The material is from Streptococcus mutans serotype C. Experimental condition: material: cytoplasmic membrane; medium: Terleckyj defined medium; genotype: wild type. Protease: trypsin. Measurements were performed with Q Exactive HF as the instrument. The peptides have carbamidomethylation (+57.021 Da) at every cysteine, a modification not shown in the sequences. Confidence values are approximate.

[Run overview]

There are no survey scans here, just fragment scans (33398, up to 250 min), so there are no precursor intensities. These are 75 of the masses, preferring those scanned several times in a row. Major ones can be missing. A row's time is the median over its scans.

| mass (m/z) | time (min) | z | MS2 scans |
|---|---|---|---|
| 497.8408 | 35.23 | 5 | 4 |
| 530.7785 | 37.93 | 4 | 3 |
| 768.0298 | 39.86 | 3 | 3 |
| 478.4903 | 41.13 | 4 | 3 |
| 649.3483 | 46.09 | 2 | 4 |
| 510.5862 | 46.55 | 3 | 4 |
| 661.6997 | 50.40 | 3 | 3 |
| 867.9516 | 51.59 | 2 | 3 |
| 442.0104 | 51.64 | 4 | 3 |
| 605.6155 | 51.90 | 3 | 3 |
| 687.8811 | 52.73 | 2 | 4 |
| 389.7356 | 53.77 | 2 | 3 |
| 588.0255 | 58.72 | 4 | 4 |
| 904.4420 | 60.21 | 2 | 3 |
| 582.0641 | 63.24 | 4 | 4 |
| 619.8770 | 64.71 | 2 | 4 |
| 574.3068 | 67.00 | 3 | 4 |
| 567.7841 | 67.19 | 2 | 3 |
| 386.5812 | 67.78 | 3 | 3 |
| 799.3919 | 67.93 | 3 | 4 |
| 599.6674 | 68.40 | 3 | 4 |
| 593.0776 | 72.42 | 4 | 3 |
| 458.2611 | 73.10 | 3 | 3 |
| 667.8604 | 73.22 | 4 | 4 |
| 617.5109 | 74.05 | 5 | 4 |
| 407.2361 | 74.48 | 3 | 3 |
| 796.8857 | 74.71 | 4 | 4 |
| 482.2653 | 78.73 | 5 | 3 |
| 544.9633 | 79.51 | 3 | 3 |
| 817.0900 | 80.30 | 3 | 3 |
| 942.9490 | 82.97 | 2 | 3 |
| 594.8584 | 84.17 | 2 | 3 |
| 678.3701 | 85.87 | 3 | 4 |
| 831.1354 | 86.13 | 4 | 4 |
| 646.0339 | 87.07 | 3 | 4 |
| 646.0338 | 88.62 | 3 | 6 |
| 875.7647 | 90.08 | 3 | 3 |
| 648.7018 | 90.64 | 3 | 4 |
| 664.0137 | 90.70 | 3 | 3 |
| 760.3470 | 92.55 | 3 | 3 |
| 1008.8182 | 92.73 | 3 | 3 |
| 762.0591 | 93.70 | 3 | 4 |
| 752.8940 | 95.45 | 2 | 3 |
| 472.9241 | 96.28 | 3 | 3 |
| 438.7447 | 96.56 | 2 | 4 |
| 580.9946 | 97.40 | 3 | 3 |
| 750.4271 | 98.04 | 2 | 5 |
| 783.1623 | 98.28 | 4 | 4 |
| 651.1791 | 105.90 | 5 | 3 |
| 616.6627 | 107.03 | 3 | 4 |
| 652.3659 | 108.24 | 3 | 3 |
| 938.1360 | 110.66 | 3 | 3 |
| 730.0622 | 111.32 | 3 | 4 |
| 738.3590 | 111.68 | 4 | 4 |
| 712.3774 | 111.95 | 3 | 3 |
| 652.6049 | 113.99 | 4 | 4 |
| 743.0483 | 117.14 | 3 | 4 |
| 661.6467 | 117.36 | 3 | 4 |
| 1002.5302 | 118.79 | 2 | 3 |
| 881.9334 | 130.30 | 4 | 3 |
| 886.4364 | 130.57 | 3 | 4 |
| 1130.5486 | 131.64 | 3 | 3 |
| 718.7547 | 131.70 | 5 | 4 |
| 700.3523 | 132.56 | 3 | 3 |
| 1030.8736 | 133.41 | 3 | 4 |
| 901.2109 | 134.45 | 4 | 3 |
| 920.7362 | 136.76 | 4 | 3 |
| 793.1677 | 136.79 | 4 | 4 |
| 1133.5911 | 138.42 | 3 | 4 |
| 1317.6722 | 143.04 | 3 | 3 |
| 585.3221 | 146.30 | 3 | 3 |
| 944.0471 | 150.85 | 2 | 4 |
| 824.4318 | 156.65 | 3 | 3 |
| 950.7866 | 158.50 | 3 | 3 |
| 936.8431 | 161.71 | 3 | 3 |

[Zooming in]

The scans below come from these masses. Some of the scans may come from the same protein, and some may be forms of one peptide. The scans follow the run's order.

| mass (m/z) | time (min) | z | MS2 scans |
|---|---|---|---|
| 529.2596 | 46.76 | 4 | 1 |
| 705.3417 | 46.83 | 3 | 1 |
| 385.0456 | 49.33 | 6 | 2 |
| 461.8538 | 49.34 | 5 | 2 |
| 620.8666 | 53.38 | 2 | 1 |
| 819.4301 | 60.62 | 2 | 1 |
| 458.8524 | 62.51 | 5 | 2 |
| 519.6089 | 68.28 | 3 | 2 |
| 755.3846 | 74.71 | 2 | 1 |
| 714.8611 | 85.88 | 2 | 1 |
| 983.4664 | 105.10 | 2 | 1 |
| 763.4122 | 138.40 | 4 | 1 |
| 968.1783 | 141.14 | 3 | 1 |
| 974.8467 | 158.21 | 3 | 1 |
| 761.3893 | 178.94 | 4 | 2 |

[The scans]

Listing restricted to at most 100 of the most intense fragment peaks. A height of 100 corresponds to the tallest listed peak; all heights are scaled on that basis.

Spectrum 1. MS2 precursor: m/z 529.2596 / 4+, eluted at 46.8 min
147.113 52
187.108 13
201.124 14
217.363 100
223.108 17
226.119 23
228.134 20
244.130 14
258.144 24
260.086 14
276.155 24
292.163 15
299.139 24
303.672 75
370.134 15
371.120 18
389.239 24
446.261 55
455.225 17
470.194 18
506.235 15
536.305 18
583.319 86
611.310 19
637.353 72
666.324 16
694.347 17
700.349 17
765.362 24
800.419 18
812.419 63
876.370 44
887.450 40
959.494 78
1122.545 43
Peptide: VQGSDVDKYYFTQHGLEK, 99%
Protein: UDP-N-acetylmuramate--L-alanine ligase (murC, Q8DSP4)
Peak assignments:
| m/z | ion |
|---|---|
| 147.113 | y1 |
| 276.155 | y2 |
| 389.239 | y3 |
| 446.261 | y4 |
| 583.319 | y5 |
| 292.163 | y5²⁺ |
| 812.419 | y7 |
| 959.494 | y8 |
| 228.134 | b2 |
| 258.144 | y2-H2O |
| 694.347 | y6-NH3 |
| 244.130 | internal DK |
| 260.086 | internal GSD |
| 455.225 | internal KYY |

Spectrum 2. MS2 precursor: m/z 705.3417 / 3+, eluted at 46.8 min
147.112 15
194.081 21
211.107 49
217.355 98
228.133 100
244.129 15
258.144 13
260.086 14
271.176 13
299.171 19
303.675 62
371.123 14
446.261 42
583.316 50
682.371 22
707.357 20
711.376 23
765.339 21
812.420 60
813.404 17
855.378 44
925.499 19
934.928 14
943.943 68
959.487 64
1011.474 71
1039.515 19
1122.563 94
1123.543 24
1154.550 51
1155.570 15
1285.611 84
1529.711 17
The same neutral mass as scan 1, in a different charge state and at about the same time. Recurring here: that scan's b2, y1, y4, y5, y7 and y8.
Peptide: VQGSDVDKYYFTQHGLEK, 99%
Protein: UDP-N-acetylmuramate--L-alanine ligase (murC, Q8DSP4)
Peak assignments:
| m/z | ion |
|---|---|
| 147.112 | y1 |
| 446.261 | y4 |
| 583.316 | y5 |
| 711.376 | y6 |
| 812.420 | y7 |
| 959.487 | y8 |
| 1285.611 | y10 |
| 707.357 | y11²⁺ |
| 943.943 | y16²⁺ |
| 228.133 | b2 |
| 258.144 | y2-H2O |
| 211.107 | b2-NH3 |
| 244.129 | internal DK |
| 260.086 | internal GSD |

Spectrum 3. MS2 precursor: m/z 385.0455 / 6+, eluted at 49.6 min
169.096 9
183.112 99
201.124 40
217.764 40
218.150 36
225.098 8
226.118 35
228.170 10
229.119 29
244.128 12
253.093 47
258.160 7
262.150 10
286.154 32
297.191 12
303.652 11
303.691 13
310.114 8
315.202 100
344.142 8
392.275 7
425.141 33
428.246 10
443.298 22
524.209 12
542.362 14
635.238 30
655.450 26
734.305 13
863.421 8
Peptide: EVDHGDVKVEDLADKIVKPAK, 90%
Protein: UDP-N-acetylmuramate--L-alanine ligase (murC, Q8DSP4)
Peak assignments:
| m/z | ion |
|---|---|
| 218.150 | y2 |
| 315.202 | y3 |
| 443.298 | y4 |
| 542.362 | y5 |
| 655.450 | y6 |
| 392.275 | y7²⁺ |
| 229.119 | b2 |
| 344.142 | b3 |
| 297.191 | y3-H2O |
| 635.238 | b6-H2O |
| 734.305 | b7-H2O |
| 201.124 | a2 |
| 169.096 | internal PA |
| 225.098 | internal DH-CO |
| 228.170 | internal VK |
| 244.128 | internal DK |
| 253.093 | internal DH |
| 310.114 | internal DHG |
| 425.141 | internal DHGD |
| 428.246 | internal LADK |

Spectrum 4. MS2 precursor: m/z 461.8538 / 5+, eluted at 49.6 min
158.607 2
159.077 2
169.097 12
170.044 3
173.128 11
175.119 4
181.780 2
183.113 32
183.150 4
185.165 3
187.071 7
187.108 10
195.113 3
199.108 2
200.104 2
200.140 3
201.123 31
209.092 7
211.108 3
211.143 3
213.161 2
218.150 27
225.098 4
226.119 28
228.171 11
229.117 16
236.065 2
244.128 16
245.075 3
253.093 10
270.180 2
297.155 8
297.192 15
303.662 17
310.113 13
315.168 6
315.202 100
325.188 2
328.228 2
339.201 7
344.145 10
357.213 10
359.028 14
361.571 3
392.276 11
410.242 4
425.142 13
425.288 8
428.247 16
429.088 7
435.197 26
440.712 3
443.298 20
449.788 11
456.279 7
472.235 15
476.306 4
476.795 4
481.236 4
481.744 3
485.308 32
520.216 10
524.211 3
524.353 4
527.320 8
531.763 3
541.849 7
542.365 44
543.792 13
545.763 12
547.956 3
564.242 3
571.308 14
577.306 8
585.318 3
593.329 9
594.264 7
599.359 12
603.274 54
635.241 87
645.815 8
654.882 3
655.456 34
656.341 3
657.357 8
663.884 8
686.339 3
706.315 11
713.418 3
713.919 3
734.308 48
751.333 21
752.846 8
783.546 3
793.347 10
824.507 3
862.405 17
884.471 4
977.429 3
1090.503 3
The same neutral mass as scan 3, in a different charge state and at about the same time. Shared peaks include scan 3's b2, b3, y2, y3, y4, y5, y6 and y7²⁺.
Peptide: EVDHGDVKVEDLADKIVKPAK, 99%
Protein: UDP-N-acetylmuramate--L-alanine ligase (murC, Q8DSP4)
Peak assignments:
| m/z | ion |
|---|---|
| 218.150 | y2 |
| 315.202 | y3 |
| 443.298 | y4 |
| 542.365 | y5 |
| 655.456 | y6 |
| 328.228 | y6²⁺ |
| 783.546 | y7 |
| 392.276 | y7²⁺ |
| 449.788 | y8²⁺ |
| 485.308 | y9²⁺ |
| 541.849 | y10²⁺ |
| 361.571 | y10³⁺ |
| 599.359 | y11²⁺ |
| 663.884 | y12²⁺ |
| 713.418 | y13²⁺ |
| 229.117 | b2 |
| 344.145 | b3 |
| 440.712 | b8²⁺ |
| 200.140 | y2-H2O |
| 297.192 | y3-H2O |
| 425.288 | y4-H2O |
| 476.306 | y9-H2O²⁺ |
| 476.795 | y9-NH3²⁺ |
| 654.882 | y12-H2O²⁺ |
| 211.108 | b2-H2O |
| 520.216 | b5-H2O |
| 635.241 | b6-H2O |
| 734.308 | b7-H2O |
| 862.405 | b8-H2O |
| 481.236 | b9-H2O²⁺ |
| 1090.503 | b10-H2O |
| 545.763 | b10-H2O²⁺ |
| 603.274 | b11-H2O²⁺ |
| 752.846 | b14-H2O²⁺ |
| 201.123 | a2 |
| 159.077 | internal AD-CO |
| 169.097 | internal PA |
| 185.165 | internal IV-CO |
| 187.071 | internal AD |
| 213.161 | internal IV |
| 225.098 | internal DH-CO |
| 228.171 | internal VK |
| 244.128 | internal DK |
| 245.075 | internal ED |
| 253.093 | internal DH |
| 310.113 | internal DHG |
| 315.168 | internal ADK |
| 339.201 | internal KVE-H2O |
| 357.213 | internal KVE |
| 425.142 | internal DHGD |
| 428.247 | internal LADK |
| 456.279 | internal VKVE |
| 713.919 | y13²⁺ iso1 |

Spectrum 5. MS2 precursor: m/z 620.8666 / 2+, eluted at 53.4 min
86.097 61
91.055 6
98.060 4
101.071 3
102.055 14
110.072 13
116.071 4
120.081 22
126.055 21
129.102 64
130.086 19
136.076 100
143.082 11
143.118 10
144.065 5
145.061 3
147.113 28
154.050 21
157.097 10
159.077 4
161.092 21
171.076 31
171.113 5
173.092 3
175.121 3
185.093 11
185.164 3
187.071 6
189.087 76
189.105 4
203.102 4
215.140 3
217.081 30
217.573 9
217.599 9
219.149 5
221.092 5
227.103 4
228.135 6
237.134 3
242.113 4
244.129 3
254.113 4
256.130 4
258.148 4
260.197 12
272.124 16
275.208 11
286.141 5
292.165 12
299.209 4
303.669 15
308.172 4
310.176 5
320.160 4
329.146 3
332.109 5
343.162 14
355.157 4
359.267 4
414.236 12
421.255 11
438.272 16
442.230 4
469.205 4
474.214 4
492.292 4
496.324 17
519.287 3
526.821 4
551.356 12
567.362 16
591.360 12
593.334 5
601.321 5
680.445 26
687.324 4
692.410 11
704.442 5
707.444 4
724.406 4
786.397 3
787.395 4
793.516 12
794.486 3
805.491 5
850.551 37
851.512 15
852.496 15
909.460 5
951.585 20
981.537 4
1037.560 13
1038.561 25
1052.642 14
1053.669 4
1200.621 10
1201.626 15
Peptide: TSTTGLLAHVLK, 99%
Protein: UDP-N-acetylmuramate--L-alanine ligase (murC, Q8DSP4)
Peak assignments:
| m/z | ion |
|---|---|
| 147.113 | y1 |
| 260.197 | y2 |
| 359.267 | y3 |
| 496.324 | y4 |
| 567.362 | y5 |
| 680.445 | y6 |
| 850.551 | y8 |
| 1052.642 | y10 |
| 526.821 | y10²⁺ |
| 189.087 | b2 |
| 981.537 | b10 |
| 129.102 | y1-H2O |
| 130.086 | y1-NH3 |
| 171.076 | b2-H2O |
| 272.124 | b3-H2O |
| 161.092 | a2 |
| 308.172 | internal AHV |
| 421.255 | internal LAHV |
| 86.097 | L/I immonium |
| 110.072 | H immonium |
Probable second peptide in the scan: SEDGLGVYGEGSGVIYKK/3 at m/z 619.98, with b2 217.081, y2 275.208, b3 332.109, y3 438.272, y4 551.356, y6 707.444, y10 1037.560, y11 1200.621

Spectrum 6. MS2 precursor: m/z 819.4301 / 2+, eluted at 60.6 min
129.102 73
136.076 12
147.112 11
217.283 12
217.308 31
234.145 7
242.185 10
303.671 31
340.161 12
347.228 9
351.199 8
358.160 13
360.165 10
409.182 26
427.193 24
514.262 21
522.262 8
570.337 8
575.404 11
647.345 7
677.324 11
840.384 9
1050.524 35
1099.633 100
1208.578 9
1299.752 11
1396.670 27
Peptide: KLTSSAPIYYYGFK, 99%
Protein: UDP-N-acetylmuramate--L-alanine ligase (murC, Q8DSP4)
Peak assignments:
| m/z | ion |
|---|---|
| 147.112 | y1 |
| 351.199 | y3 |
| 514.262 | y4 |
| 677.324 | y5 |
| 840.384 | y6 |
| 1050.524 | y8 |
| 1208.578 | y10 |
| 1396.670 | y12 |
| 242.185 | b2 |
| 129.102 | y1-H2O |
| 136.076 | Y immonium |

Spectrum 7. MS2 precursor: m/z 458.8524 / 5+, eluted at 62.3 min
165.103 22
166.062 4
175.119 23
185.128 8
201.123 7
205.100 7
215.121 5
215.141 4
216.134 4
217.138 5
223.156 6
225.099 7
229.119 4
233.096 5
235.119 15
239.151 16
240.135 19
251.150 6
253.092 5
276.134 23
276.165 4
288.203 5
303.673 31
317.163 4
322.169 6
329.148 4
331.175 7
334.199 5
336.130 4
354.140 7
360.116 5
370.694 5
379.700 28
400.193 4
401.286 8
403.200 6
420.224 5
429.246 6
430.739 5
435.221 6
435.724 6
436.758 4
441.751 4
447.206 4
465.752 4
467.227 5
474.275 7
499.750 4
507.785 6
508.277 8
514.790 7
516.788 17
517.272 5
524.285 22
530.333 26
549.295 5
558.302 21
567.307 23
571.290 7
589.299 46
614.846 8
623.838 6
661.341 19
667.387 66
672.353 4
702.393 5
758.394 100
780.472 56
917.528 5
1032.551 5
Peptide: QKYPSKEIVAIFQPHTFTR, 90%
Protein: UDP-N-acetylmuramate--L-alanine ligase (murC, Q8DSP4)
Peak assignments:
| m/z | ion |
|---|---|
| 175.119 | y1 |
| 276.165 | y2 |
| 524.285 | y4 |
| 661.341 | y5 |
| 331.175 | y5²⁺ |
| 758.394 | y6 |
| 379.700 | y6²⁺ |
| 420.224 | b3 |
| 517.272 | b4 |
| 322.169 | y5-H2O²⁺ |
| 370.694 | y6-H2O²⁺ |
| 435.221 | y7-NH3²⁺ |
| 239.151 | b2-H2O |
| 240.135 | b2-NH3 |
| 403.200 | b3-NH3 |
| 435.724 | y7-NH3²⁺ iso1 |
Probable second peptide in the scan: KTMLDLTNHIHELLR/4 at m/z 459.25, with y2 288.203, y3 401.286, b4 474.275, b5 589.299, y5 667.387, y6 780.472, y7 917.528

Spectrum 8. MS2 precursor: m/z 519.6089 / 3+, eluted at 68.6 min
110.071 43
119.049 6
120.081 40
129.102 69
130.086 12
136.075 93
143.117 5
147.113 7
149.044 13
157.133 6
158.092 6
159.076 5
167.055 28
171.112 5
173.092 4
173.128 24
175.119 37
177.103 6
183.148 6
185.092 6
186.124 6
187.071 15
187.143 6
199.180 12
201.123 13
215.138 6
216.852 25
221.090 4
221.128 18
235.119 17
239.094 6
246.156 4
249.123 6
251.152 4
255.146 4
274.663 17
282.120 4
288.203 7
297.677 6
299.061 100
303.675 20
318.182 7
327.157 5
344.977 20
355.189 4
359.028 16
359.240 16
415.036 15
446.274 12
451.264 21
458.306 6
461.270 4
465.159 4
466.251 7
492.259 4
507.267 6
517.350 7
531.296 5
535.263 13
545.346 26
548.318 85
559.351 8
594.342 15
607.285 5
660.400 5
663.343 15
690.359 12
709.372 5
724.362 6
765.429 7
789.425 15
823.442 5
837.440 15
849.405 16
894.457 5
Peptide: KGLFVYGEDPYLR, 99%
Protein: UDP-N-acetylmuramate--L-alanine ligase (murC, Q8DSP4)
Peak assignments:
| m/z | ion |
|---|---|
| 175.119 | y1 |
| 288.203 | y2 |
| 451.264 | y3 |
| 548.318 | y4 |
| 274.663 | y4²⁺ |
| 663.343 | y5 |
| 849.405 | y7 |
| 186.124 | b2 |
| 446.274 | b4 |
| 545.346 | b5 |
| 765.429 | b7 |
| 894.457 | b8 |
| 158.092 | y1-NH3 |
| 531.296 | y4-NH3 |
| 517.350 | a5 |
| 318.182 | internal GLF |
| 465.159 | internal YGED |
| 120.081 | F immonium |
| 136.075 | Y immonium |
Probable second peptide in the scan: SKPHVNIGTIGHVDHGKTTLTAAITTVLAR/6 at m/z 518.96, with y2 246.156, y3 359.240, y4 458.306, y5 559.351, y6 660.400

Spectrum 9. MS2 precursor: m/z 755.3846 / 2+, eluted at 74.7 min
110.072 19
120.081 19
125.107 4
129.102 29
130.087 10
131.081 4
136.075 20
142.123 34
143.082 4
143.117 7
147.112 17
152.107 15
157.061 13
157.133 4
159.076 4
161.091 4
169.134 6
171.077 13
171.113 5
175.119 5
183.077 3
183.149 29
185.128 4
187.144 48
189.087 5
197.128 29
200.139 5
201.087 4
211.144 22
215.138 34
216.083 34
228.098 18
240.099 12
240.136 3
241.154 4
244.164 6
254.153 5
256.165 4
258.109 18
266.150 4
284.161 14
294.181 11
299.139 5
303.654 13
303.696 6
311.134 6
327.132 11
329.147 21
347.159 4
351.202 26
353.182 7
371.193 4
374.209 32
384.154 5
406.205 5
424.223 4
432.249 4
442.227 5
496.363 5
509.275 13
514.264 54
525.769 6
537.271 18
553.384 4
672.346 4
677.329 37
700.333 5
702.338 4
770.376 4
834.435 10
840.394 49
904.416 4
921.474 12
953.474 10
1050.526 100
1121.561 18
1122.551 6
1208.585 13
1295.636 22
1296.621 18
Compared with scan 6, this peptide measures about 128.09 Da lighter. Recurring here: scan 6's y1, y3, y4, y5, y6, y8 and y10.
Peptide: LTSSAPIYYYGFK, 99%
Protein: UDP-N-acetylmuramate--L-alanine ligase (murC, Q8DSP4)
Peak assignments:
| m/z | ion |
|---|---|
| 147.112 | y1 |
| 294.181 | y2 |
| 351.202 | y3 |
| 514.264 | y4 |
| 677.329 | y5 |
| 840.394 | y6 |
| 953.474 | y7 |
| 1050.526 | y8 |
| 525.769 | y8²⁺ |
| 1121.561 | y9 |
| 1208.585 | y10 |
| 1295.636 | y11 |
| 215.138 | b2 |
| 129.102 | y1-H2O |
| 130.087 | y1-NH3 |
| 197.128 | b2-H2O |
| 284.161 | b3-H2O |
| 371.193 | b4-H2O |
| 442.227 | b5-H2O |
| 187.144 | a2 |
| 131.081 | internal SA-CO |
| 159.076 | internal SA |
| 161.091 | internal TS-CO |
| 171.077 | internal TS-H2O |
| 183.149 | internal PI-CO |
| 189.087 | internal TS |
| 211.144 | internal PI |
| 299.139 | internal YY-CO |
| 327.132 | internal YY |
| 374.209 | internal PIY |
| 384.154 | internal YYG |
| 537.271 | internal PIYY |
| 700.333 | internal PIYYY |
| 120.081 | F immonium |
| 136.075 | Y immonium |

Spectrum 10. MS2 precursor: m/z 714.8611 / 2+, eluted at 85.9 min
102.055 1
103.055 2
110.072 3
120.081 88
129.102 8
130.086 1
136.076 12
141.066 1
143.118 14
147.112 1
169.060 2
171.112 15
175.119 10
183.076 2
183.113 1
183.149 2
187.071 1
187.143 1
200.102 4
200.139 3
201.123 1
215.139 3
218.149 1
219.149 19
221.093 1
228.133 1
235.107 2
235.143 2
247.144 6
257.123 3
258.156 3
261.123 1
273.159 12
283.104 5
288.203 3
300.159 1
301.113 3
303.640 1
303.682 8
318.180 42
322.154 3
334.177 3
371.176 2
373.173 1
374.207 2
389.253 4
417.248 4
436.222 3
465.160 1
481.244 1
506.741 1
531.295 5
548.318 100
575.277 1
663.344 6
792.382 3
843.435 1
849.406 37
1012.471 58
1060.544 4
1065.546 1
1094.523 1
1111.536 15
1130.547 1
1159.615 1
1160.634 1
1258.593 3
Compared with scan 8, this peptide measures about 128.10 Da lighter. The peaks in common include scan 8's y1, y2, y4, y5 and y7. Moved by the same mass: that scan's b4 to 318.180 (b3 here), b5 to 417.248 (b4 here).
Peptide: GLFVYGEDPYLR, 99%
Protein: UDP-N-acetylmuramate--L-alanine ligase (murC, Q8DSP4)
Peak assignments:
| m/z | ion |
|---|---|
| 175.119 | y1 |
| 288.203 | y2 |
| 548.318 | y4 |
| 663.344 | y5 |
| 792.382 | y6 |
| 849.406 | y7 |
| 1012.471 | y8 |
| 506.741 | y8²⁺ |
| 1111.536 | y9 |
| 1258.593 | y10 |
| 171.112 | b2 |
| 318.180 | b3 |
| 417.248 | b4 |
| 531.295 | y4-NH3 |
| 1094.523 | y9-NH3 |
| 143.118 | a2 |
| 389.253 | a4 |
| 169.060 | internal GE-H2O |
| 187.071 | internal GE |
| 219.149 | internal FV-CO |
| 221.093 | internal YG |
| 247.144 | internal FV |
| 261.123 | internal PY |
| 374.207 | internal PYL |
| 465.160 | internal YGED |
| 102.055 | E immonium |
| 120.081 | F immonium |
| 136.076 | Y immonium |

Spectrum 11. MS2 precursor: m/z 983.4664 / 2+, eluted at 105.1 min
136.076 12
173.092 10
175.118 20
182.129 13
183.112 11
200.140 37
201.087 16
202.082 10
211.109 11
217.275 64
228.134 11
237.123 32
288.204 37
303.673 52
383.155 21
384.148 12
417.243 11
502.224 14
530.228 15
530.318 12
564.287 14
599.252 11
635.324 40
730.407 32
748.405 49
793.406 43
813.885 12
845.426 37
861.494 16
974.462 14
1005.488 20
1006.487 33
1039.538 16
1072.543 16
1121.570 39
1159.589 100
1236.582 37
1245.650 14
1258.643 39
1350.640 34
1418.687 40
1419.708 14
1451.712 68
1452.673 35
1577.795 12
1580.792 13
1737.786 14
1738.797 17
Peptide: AESNITNDMEIIAGNAFR, 99%
Protein: UDP-N-acetylmuramate--L-alanine ligase (murC, Q8DSP4)
Peak assignments:
| m/z | ion |
|---|---|
| 175.118 | y1 |
| 564.287 | y5 |
| 635.324 | y6 |
| 748.405 | y7 |
| 861.494 | y8 |
| 1121.570 | y10 |
| 1236.582 | y11 |
| 1350.640 | y12 |
| 201.087 | b2 |
| 384.148 | b4-H2O |
| 173.092 | a2 |
| 974.462 | precursor-H2O²⁺ |

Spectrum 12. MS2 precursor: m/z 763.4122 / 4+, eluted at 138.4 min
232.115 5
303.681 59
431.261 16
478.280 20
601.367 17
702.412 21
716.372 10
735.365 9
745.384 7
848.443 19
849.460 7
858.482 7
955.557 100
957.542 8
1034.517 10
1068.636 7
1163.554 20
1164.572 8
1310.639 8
Peptide: KVGADTYIWEFVSGSSAALLPGVTGIGGLGK, 90%
Protein: Uncharacterized protein (SMU_503c, Q8DVI5)
Peak assignments:
| m/z | ion |
|---|---|
| 431.261 | y5 |
| 601.367 | y7 |
| 702.412 | y8 |
| 955.557 | y11 |
| 478.280 | y11²⁺ |
| 1068.636 | y12 |
| 735.365 | b7 |
| 848.443 | b8 |
| 1034.517 | b9 |
| 1163.554 | b10 |
| 1310.639 | b11 |

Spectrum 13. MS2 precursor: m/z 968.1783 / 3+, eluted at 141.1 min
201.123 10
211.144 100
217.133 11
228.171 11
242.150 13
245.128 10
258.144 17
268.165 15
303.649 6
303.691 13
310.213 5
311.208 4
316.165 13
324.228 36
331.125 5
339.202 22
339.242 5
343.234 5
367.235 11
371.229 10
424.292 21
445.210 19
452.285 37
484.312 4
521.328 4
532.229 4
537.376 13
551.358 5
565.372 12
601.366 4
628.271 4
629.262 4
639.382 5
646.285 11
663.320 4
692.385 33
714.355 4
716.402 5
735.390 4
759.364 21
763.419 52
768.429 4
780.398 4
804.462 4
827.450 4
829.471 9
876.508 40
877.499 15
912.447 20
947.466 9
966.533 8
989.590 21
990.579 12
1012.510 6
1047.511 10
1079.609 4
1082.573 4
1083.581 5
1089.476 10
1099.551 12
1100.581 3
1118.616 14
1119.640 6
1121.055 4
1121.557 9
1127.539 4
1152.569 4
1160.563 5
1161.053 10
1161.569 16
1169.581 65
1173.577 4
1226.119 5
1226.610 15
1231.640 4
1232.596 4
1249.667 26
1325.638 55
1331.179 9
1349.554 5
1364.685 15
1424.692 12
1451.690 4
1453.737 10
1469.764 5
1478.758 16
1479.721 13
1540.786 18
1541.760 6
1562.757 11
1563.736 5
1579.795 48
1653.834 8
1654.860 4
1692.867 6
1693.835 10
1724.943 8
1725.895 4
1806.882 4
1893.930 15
Peptide: AGIPILPFAESNITNDMEIIAGNAFRK, 99%
Protein: UDP-N-acetylmuramate--L-alanine ligase (murC, Q8DSP4)
Peak assignments:
| m/z | ion |
|---|---|
| 521.328 | y4 |
| 692.385 | y6 |
| 763.419 | y7 |
| 876.508 | y8 |
| 989.590 | y9 |
| 1118.616 | y10 |
| 1249.667 | y11 |
| 1364.685 | y12 |
| 1478.758 | y13 |
| 1579.795 | y14 |
| 1692.867 | y15 |
| 1806.882 | y16 |
| 1893.930 | y17 |
| 947.466 | y17²⁺ |
| 1047.511 | y19²⁺ |
| 1121.055 | y20²⁺ |
| 1169.581 | y21²⁺ |
| 1226.119 | y22²⁺ |
| 1331.179 | y24²⁺ |
| 242.150 | b3 |
| 339.202 | b4 |
| 452.285 | b5 |
| 565.372 | b6 |
| 1653.834 | b16 |
| 217.133 | y3-NH3²⁺ |
| 1231.640 | y11-H2O |
| 1562.757 | y14-NH3 |
| 1160.563 | y21-H2O²⁺ |
| 1161.053 | y21-NH3²⁺ |
| 311.208 | a4 |
| 424.292 | a5 |
| 537.376 | a6 |
| 211.144 | internal IP |
| 245.128 | internal PF |
| 268.165 | internal GIP |
| 316.165 | internal PFA |
| 324.228 | internal IPI |
| 331.125 | internal ESN |
| 445.210 | internal PFAE |
| 639.382 | internal PILPFA |
| 646.285 | internal PFAESN |
| 1121.557 | y20²⁺ iso1 |
| 1226.610 | y22²⁺ iso1 |
Probable second peptide in the scan: TVGIIGEDKVAGSIEIAAPLGVLAGIVPTTNPTSTTMFK/4 at m/z 968.03, with b2 201.123, b3 258.144, b4 371.229, b5 484.312, y8 912.447, y10 1127.539, y12 1325.638, b18 1724.943

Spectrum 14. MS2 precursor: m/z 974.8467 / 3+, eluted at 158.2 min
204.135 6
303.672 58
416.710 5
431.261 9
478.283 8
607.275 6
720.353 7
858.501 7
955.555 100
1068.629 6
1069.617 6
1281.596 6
Relative to scan 12, this peptide measures about 128.10 Da lighter. Recurring here: that scan's y5, y11, y11²⁺ and y12. Shifted by that mass: scan 12's b7 to 607.275 (b6 here), b8 to 720.353 (b7 here).
Peptide: VGADTYIWEFVSGSSAALLPGVTGIGGLGK, 90%
Protein: Uncharacterized protein (SMU_503c, Q8DVI5)
Peak assignments:
| m/z | ion |
|---|---|
| 204.135 | y2 |
| 431.261 | y5 |
| 858.501 | y10 |
| 955.555 | y11 |
| 478.283 | y11²⁺ |
| 1068.629 | y12 |
| 607.275 | b6 |
| 720.353 | b7 |
| 1281.596 | b11 |

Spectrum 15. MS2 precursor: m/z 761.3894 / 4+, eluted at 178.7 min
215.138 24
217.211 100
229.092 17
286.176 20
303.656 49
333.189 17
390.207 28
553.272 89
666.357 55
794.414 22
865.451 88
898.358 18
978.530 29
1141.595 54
Peptide: TIALLDEFAQALNEADSVYLAQIYGSAR, 90%
Protein: UDP-N-acetylmuramate--L-alanine ligase (murC, Q8DSP4)
Peak assignments:
| m/z | ion |
|---|---|
| 333.189 | y3 |
| 390.207 | y4 |
| 553.272 | y5 |
| 666.357 | y6 |
| 794.414 | y7 |
| 865.451 | y8 |
| 978.530 | y9 |
| 1141.595 | y10 |
| 215.138 | b2 |
| 286.176 | b3 |

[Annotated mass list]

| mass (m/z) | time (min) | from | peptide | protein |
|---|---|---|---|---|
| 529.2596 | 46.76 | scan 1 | VQGSDVDKYYFTQHGLEK | murC |
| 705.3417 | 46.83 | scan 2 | VQGSDVDKYYFTQHGLEK | murC |
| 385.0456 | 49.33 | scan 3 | EVDHGDVKVEDLADKIVKPAK | murC |
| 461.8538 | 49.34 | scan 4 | EVDHGDVKVEDLADKIVKPAK | murC |
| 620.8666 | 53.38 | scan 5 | TSTTGLLAHVLK | murC |
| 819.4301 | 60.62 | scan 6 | KLTSSAPIYYYGFK | murC |
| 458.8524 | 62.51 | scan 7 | QKYPSKEIVAIFQPHTFTR | murC |
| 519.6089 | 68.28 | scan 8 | KGLFVYGEDPYLR | murC |
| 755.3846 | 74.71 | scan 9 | LTSSAPIYYYGFK | murC |
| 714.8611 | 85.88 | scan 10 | GLFVYGEDPYLR | murC |
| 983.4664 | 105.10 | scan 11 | AESNITNDMEIIAGNAFR | murC |
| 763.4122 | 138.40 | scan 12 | KVGADTYIWEFVSGSSAALLPGVTGIGGLGK | Uncharacterized protein (Q8DVI5) |
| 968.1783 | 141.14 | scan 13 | AGIPILPFAESNITNDMEIIAGNAFRK | murC |
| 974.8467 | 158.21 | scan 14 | VGADTYIWEFVSGSSAALLPGVTGIGGLGK | Uncharacterized protein (Q8DVI5) |
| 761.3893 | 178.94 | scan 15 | TIALLDEFAQALNEADSVYLAQIYGSAR | murC |

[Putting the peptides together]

- Scans 1, 2, 3, 4, 5, 6, 7, 8, 9, 10, 11, 13 and 15: 11 peptides of UDP-N-acetylmuramate--L-alanine ligase (murC, Q8DSP4). These scans cover residues 38-82, 124-135, 209-235 and 340-407 of its 452 residues.
- Scans 12 and 14: 2 peptides of Uncharacterized protein (SMU_503c, Q8DVI5). These scans cover residues 141-171 of its 211 residues.